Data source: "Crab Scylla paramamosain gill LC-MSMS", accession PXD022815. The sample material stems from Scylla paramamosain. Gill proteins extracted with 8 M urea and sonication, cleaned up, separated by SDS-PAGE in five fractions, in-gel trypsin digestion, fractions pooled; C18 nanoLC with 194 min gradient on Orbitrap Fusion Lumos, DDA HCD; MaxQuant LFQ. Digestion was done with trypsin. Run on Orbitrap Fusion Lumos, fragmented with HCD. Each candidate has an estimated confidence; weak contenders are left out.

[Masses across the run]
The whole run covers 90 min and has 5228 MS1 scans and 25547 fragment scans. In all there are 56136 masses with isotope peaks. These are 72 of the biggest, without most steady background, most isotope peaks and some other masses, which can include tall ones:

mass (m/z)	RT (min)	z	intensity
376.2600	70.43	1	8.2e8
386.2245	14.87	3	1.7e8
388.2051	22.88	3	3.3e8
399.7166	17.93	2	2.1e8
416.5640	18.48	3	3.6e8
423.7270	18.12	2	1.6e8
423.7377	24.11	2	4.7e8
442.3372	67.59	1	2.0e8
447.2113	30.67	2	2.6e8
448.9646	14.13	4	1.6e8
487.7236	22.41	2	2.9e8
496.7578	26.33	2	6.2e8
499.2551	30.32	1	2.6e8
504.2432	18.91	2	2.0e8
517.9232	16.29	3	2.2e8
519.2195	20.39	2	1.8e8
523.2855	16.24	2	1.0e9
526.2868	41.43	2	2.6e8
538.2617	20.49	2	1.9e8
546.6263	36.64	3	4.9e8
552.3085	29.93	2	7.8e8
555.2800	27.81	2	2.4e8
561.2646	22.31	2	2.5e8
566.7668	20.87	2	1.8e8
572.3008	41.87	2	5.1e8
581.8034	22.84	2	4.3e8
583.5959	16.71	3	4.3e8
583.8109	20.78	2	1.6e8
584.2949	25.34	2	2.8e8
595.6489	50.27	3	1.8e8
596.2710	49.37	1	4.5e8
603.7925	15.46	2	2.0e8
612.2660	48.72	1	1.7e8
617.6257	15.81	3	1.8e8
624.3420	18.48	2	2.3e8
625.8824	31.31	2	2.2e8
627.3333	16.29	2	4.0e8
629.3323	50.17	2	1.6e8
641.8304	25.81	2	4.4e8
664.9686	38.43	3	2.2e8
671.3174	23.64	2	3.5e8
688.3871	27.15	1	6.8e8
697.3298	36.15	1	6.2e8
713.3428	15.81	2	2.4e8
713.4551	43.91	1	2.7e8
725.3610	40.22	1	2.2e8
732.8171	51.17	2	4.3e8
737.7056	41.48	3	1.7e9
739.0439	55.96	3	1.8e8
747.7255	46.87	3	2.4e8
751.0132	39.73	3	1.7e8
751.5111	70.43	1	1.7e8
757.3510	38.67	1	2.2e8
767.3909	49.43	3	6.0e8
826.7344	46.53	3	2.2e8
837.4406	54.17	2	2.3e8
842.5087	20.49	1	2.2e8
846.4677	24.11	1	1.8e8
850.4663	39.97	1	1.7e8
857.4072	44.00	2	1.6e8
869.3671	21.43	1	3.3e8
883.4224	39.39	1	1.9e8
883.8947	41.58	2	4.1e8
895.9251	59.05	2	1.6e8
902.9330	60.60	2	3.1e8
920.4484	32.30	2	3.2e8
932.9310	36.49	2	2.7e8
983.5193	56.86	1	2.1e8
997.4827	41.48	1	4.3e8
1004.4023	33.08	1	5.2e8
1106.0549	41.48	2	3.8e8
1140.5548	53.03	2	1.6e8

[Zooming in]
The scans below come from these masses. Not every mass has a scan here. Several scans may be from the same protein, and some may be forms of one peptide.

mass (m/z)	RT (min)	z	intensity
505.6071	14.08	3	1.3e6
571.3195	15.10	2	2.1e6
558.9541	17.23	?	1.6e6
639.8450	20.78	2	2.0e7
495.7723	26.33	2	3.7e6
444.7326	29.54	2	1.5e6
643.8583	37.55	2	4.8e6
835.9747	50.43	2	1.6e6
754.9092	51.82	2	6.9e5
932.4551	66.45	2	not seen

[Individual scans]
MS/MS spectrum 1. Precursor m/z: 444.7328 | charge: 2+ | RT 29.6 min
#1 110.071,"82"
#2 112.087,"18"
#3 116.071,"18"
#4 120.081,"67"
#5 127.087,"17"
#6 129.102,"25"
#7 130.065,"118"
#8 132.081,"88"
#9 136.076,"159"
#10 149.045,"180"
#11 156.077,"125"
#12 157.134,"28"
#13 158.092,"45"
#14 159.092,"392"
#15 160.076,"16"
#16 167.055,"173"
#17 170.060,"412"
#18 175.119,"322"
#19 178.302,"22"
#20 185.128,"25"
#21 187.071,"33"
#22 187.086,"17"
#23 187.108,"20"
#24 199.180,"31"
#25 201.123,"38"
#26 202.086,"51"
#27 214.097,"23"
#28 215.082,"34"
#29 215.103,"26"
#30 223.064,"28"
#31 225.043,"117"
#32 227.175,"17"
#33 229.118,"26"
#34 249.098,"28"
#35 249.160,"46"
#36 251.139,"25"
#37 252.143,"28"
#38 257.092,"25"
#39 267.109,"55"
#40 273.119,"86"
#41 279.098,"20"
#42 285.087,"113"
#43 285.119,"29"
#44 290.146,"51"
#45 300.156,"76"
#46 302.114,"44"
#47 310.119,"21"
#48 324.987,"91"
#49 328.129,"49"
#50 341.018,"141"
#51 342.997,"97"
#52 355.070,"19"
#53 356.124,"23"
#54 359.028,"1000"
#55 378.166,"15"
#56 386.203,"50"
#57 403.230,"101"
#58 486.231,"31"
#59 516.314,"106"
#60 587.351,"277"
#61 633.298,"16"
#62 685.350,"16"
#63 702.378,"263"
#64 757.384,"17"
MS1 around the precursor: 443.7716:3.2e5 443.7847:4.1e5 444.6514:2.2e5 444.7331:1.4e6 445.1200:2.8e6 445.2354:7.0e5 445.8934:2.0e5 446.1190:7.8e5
Match: WDALIDR
Confidence in the match: almost certain, 99%
Peak labels: 159.092 -> Imm-W, 175.119 -> y1, 587.351 -> y5, 702.378 -> y6, 516.314 -> y4, 403.230 -> y3, 273.119 -> y2-NH3, 300.156 -> int. DAL, 290.146 -> y2, 386.203 -> y3-NH3, 158.092 -> y1-NH3, 302.114 -> b2, 486.231 -> b4, 112.087 -> Imm-R-NH3, 685.350 -> y6-NH3

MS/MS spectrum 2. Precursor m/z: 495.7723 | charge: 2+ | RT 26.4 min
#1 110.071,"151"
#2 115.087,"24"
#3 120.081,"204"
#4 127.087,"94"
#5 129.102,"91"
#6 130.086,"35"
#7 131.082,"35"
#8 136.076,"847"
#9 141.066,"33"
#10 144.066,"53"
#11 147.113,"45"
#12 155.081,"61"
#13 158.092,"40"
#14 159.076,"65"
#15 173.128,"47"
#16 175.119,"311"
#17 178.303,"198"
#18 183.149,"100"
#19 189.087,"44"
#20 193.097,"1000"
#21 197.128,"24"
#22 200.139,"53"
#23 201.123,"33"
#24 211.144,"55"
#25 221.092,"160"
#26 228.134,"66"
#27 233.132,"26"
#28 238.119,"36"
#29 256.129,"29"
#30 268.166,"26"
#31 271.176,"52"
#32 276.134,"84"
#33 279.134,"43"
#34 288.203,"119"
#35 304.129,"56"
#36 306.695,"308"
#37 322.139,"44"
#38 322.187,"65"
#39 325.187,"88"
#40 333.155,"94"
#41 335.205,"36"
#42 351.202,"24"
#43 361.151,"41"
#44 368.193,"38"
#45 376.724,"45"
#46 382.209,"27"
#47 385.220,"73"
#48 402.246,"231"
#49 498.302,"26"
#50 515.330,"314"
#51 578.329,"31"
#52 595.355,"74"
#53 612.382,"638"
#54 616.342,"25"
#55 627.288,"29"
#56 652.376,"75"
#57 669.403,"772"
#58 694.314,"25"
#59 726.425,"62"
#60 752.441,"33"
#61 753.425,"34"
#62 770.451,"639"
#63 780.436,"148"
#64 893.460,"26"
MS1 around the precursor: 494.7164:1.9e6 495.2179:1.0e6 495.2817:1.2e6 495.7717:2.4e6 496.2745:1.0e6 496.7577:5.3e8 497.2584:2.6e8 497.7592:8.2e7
Match: GYTGPLNLR
Confidence in the match: almost certain, 99%
Peak labels: 193.097 -> a2, 136.076 -> Imm-Y, 669.403 -> y6, 770.451 -> y7, 612.382 -> y5, 515.330 -> y4, 175.119 -> y1, 306.695 -> y5++, 402.246 -> y3, 221.092 -> b2, 288.203 -> y2, 183.149 -> int. PL-CO, 127.087 -> int. GP-CO, 325.187 -> int. PLN, 652.376 -> y6-NH3, 595.355 -> y5-NH3, 385.220 -> y3-NH3, 228.134 -> int. LN, 159.076 -> int. TG, 155.081 -> int. GP, 304.129 -> b3-H2O, 211.144 -> int. PL, 200.139 -> int. LN-CO, 271.176 -> y2-NH3, 376.724 -> y7-H2O++, 322.139 -> b3, 361.151 -> b4-H2O, 158.092 -> y1-NH3, 335.205 -> y6++, 238.119 -> int. TGP-H2O, 131.082 -> int. TG-CO, 753.425 -> y7-NH3, 141.066 -> int. TG-H2O, 752.441 -> y7-H2O, 256.129 -> int. TGP, 382.209 -> int. GPLN, 268.166 -> int. GPL, 498.302 -> y4-NH3

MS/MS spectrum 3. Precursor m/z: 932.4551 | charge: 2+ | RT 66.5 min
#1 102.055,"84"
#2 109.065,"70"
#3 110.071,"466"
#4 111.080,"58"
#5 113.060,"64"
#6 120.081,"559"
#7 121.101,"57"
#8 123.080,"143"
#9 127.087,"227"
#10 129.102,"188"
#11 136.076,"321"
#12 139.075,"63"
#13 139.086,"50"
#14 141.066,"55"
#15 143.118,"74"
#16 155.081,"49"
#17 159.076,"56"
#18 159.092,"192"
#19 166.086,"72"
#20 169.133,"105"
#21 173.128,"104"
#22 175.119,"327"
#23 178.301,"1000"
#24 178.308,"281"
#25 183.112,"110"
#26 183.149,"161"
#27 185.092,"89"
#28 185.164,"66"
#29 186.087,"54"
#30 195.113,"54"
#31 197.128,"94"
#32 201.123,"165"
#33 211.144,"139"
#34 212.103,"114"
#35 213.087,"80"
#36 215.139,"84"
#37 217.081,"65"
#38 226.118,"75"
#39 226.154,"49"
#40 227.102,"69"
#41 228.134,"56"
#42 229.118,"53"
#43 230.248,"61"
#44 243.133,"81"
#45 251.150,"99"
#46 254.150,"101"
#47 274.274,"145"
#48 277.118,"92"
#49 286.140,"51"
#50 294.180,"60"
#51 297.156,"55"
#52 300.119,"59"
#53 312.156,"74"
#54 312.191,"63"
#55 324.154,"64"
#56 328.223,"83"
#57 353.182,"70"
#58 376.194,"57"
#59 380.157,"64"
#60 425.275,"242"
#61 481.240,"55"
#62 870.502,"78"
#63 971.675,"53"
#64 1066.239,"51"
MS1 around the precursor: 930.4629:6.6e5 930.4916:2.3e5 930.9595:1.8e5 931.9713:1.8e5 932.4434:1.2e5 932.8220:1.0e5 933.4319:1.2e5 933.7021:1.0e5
Match: no confident match

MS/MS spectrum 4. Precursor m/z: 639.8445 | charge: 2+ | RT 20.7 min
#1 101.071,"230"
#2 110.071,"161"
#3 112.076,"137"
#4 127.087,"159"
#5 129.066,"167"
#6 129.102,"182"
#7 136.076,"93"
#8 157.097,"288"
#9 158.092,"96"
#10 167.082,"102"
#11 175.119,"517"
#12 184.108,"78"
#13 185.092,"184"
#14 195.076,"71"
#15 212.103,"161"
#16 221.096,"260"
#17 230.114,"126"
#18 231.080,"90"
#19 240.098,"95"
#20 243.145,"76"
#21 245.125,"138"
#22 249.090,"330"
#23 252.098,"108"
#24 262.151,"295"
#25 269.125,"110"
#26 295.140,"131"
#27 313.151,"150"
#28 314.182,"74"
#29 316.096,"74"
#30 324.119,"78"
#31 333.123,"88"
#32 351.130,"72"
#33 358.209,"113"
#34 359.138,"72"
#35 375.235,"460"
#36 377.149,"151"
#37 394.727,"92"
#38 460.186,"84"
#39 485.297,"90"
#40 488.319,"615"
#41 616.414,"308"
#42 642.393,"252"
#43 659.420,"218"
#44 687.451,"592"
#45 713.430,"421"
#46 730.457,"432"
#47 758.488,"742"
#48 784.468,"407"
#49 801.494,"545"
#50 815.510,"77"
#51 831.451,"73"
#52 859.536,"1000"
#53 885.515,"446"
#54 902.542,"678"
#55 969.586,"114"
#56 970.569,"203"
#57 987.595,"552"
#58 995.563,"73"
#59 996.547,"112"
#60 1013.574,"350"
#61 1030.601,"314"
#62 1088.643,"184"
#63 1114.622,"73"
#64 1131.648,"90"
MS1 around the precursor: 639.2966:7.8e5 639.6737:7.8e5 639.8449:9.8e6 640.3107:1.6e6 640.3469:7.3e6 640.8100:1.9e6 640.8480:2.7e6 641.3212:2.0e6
Match: not identified

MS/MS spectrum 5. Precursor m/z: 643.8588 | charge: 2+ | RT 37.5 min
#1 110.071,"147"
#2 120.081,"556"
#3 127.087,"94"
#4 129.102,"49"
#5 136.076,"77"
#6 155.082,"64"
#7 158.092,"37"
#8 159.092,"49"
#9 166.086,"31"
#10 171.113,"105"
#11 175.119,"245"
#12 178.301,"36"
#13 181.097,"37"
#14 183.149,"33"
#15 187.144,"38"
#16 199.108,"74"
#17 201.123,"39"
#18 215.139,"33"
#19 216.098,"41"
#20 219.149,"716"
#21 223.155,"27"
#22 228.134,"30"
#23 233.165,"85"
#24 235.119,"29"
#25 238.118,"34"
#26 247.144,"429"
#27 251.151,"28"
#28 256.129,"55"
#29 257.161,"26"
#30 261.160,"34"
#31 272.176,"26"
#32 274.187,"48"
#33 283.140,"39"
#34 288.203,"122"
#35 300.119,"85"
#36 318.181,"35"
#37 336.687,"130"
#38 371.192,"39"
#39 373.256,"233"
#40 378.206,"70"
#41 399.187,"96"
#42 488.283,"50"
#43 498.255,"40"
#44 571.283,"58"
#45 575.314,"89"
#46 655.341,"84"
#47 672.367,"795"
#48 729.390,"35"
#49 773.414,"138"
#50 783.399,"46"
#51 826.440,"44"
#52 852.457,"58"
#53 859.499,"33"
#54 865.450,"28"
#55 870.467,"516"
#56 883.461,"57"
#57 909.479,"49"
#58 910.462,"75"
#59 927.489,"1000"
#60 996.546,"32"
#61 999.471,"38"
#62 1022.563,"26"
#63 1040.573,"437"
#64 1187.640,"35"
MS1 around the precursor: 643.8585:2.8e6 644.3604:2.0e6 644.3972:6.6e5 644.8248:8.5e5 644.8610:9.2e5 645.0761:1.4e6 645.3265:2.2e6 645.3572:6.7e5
Match: VFLGPTPSDVVR
Confidence in the match: almost certain, 99%
Peak labels: 927.489 -> y9, 672.367 -> y6, 219.149 -> a2, 120.081 -> Imm-F, 870.467 -> y8, 1040.573 -> y10, 247.144 -> b2, 175.119 -> y1, 373.256 -> y3, 773.414 -> y7, 336.687 -> y6++, 171.113 -> int. LG, 399.187 -> int. PSDV, 127.087 -> int. GP-CO, 575.314 -> y5, 233.165 -> int. FL-CO, 300.119 -> int. PSD, 655.341 -> y6-NH3, 910.462 -> y9-NH3, 199.108 -> int. PT, 378.206 -> y7-H2O++, 155.082 -> int. GP, 852.457 -> y8-H2O, 256.129 -> int. GPT, 488.283 -> y4, 909.479 -> y9-H2O, 274.187 -> y2, 498.255 -> int. PSDVV, 158.092 -> y1-NH3, 181.097 -> int. PT-H2O, 1187.640 -> y11, 318.181 -> int. FLG, 261.160 -> int. FL, 238.118 -> int. GPT-H2O, 257.161 -> y2-NH3, 1022.563 -> y10-H2O

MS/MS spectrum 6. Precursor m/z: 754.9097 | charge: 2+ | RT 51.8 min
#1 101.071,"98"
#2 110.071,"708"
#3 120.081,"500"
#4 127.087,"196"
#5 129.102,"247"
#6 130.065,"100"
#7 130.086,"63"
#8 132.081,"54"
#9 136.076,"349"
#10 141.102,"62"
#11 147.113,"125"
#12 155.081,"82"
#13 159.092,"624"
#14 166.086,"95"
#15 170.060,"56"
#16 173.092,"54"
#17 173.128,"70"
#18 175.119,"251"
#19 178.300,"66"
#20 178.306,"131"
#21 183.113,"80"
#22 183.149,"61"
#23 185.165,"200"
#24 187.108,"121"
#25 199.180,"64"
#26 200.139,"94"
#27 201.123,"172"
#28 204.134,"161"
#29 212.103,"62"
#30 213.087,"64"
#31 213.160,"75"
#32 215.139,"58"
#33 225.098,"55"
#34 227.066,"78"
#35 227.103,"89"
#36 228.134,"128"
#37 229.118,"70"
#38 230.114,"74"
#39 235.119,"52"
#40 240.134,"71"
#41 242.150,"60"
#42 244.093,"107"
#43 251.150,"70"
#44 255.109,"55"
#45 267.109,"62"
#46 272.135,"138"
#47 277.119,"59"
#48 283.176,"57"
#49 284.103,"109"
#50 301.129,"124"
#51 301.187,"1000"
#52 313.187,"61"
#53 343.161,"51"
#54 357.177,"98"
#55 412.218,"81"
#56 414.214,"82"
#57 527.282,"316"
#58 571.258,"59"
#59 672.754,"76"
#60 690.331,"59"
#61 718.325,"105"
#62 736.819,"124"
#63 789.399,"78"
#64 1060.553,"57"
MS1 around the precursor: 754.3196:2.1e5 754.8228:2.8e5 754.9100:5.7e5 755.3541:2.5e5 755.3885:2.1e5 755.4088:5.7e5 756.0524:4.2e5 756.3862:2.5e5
Match: VLWNLDQIPEPGK
Confidence in the match: more likely than not, 80%
Lower-ranked matches: something else (less likely, 20%)
Peak labels: 301.187 -> y3, 159.092 -> Imm-W, 527.282 -> y5, 129.102 -> y1-H2O, 185.165 -> a2, 204.134 -> y2, 147.113 -> y1, 187.108 -> y2-NH3, 101.071 -> Imm-Q, 357.177 -> int. LDQ, 414.214 -> int. LWN, 412.218 -> y4-H2O, 213.160 -> b2, 130.086 -> y1-NH3, 283.176 -> y3-H2O, 343.161 -> int. NLD

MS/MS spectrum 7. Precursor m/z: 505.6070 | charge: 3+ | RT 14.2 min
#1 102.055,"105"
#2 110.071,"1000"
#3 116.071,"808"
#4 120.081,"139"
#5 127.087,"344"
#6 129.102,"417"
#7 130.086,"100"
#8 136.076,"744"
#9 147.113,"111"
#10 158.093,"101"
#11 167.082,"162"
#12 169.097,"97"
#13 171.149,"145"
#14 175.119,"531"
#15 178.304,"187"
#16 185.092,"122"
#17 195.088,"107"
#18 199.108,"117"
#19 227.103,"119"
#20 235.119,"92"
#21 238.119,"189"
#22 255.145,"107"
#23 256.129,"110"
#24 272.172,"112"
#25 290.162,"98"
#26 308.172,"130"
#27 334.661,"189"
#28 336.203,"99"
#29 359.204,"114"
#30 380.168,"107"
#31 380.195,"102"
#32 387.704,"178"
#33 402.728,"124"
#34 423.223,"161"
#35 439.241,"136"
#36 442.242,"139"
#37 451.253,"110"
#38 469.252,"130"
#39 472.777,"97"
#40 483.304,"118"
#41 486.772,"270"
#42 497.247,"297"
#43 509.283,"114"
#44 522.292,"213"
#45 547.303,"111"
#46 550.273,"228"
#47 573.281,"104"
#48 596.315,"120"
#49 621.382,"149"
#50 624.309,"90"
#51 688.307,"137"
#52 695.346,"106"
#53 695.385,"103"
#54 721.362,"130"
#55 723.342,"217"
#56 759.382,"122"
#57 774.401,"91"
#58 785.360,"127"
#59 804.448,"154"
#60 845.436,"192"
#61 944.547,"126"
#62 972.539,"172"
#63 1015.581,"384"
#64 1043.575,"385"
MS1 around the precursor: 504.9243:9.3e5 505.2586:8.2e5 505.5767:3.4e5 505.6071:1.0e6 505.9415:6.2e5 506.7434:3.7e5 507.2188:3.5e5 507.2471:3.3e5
Match: VVHTRPNPAAPSATP
Confidence in the match: highly likely, 90%
Peak labels: 110.071 -> Imm-H, 116.071 -> y1, 1043.575 -> b10, 1015.581 -> a10, 486.772 -> b9++, 522.292 -> b10++, 238.119 -> int. APS-H2O, 972.539 -> b9, 804.448 -> b7, 171.149 -> a2, 469.252 -> int. TRPN, 944.547 -> a9, 402.728 -> b7++, 199.108 -> y2-H2O, 256.129 -> int. APS, 451.253 -> b8++, 380.195 -> int. PNPA, 336.203 -> b3

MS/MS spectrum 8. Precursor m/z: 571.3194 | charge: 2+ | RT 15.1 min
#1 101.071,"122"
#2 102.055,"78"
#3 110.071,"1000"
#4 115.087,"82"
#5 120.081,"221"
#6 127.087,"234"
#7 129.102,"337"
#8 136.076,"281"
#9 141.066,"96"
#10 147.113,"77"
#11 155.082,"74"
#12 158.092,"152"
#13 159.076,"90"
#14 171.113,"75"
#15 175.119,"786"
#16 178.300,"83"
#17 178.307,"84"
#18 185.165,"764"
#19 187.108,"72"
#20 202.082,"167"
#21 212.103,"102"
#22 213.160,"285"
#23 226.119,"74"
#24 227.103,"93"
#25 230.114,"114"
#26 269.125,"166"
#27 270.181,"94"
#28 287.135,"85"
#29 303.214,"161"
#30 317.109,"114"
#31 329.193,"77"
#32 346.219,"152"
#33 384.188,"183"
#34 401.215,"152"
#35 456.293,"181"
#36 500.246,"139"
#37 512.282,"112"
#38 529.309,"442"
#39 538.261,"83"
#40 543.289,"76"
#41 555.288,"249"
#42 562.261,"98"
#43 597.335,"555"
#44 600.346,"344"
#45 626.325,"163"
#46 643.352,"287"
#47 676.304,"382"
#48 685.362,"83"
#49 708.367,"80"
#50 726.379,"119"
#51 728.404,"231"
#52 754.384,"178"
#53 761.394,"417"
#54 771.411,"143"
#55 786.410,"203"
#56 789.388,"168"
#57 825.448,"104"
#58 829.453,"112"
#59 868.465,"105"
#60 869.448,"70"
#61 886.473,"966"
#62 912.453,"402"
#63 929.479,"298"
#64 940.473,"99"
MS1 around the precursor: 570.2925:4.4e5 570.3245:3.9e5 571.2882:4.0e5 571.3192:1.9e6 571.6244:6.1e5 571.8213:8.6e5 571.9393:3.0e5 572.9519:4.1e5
Match: (carb)-VLGTQAPEKR
Confidence in the match: less likely, 35%
Lower-ranked matches: VLGTQAPEK(carb)R (less likely, 20%); something else (about even, 45%)
Localization is not certain.
Peak labels under the best match: 886.473 -> y8, 175.119 -> y1, 529.309 -> y4, 600.346 -> y5, 728.404 -> y6, 269.125 -> int. GTQ-H2O, 303.214 -> y2, 158.092 -> y1-NH3, 101.071 -> Imm-Q, 512.282 -> y4-NH3, 829.453 -> y7, 868.465 -> y8-H2O, 287.135 -> int. GTQ, 115.087 -> a1, 102.055 -> Imm-E, 869.448 -> y8-NH3

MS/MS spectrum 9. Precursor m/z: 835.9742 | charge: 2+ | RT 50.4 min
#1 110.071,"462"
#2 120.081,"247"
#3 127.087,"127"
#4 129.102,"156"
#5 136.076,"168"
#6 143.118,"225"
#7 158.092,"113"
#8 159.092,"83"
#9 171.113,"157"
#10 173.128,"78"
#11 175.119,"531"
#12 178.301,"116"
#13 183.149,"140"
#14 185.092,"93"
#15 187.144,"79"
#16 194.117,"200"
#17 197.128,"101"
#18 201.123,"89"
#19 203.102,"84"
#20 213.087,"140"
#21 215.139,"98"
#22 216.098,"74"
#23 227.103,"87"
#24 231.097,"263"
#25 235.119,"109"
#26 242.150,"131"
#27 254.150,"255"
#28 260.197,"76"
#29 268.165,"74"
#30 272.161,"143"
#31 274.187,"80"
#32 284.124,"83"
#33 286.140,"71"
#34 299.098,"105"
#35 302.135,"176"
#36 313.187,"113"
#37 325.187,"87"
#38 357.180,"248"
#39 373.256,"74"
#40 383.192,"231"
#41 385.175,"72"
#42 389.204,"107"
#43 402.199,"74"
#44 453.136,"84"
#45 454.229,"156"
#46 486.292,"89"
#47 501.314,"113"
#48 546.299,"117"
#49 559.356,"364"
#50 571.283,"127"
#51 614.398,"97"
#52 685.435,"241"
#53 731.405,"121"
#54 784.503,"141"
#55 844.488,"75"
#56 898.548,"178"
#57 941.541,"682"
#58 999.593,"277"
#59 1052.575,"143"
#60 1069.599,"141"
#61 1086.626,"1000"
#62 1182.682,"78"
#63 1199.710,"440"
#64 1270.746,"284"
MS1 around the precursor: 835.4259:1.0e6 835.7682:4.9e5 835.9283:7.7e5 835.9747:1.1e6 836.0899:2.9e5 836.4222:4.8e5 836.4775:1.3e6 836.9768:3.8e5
Match: GLTEAISTNVALQVVR
Confidence in the match: almost certain, 99%
Peak labels: 1086.626 -> y10, 175.119 -> y1, 1199.710 -> y11, 1270.746 -> y12, 999.593 -> y9, 231.097 -> int. TE, 254.150 -> b3-H2O, 685.435 -> y6, 383.192 -> b4-H2O, 143.118 -> a2, 898.548 -> y8, 302.135 -> int. TEA, 171.113 -> b2, 454.229 -> b5-H2O, 272.161 -> b3, 1069.599 -> y10-NH3, 784.503 -> y7, 213.087 -> int. TE-H2O, 242.150 -> int. LQ, 158.092 -> y1-NH3, 501.314 -> y4, 313.187 -> int. ALQ, 197.128 -> int. LT-H2O, 215.139 -> int. LT, 614.398 -> y5, 201.123 -> int. IS, 203.102 -> int. TE-CO, 284.124 -> int. TEA-H2O, 274.187 -> y2, 187.144 -> int. LT-CO, 1182.682 -> y11-NH3, 173.128 -> int. IS-CO, 216.098 -> int. TN, 373.256 -> y3, 402.199 -> int. STNV

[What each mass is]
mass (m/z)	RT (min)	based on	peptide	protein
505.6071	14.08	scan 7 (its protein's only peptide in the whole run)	VVHTRPNPAAPSATP	Probable imidazolonepropionase (A0AAW0U1G8) (rests on one peptide)
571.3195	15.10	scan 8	(carb)-VLGTQAPEKR (only a guess)	Uncharacterized protein (A0AAW0SLY4), if the peptide is right
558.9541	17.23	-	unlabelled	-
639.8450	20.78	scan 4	unlabelled	-
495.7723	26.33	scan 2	GYTGPLNLR	P-type domain-containing protein (A0AAW0TUN8)
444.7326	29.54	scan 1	WDALIDR	Uncharacterized protein (A0AAW0SLY4)
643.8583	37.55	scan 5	VFLGPTPSDVVR	P-type domain-containing protein (A0AAW0TUN8)
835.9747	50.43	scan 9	GLTEAISTNVALQVVR	P-type domain-containing protein (A0AAW0TUN8)
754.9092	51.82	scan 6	VLWNLDQIPEPGK (uncertain)	P-type domain-containing protein (A0AAW0TUN8), if the peptide is right
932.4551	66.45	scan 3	unlabelled	-

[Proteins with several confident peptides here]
- Scans 2, 5 and 9: 3 peptides of P-type domain-containing protein (O3P69_010470, A0AAW0TUN8). These scans cover residues 439-450, 675-690 and 978-986 of its 1038 residues. Scan 6 may belong here too.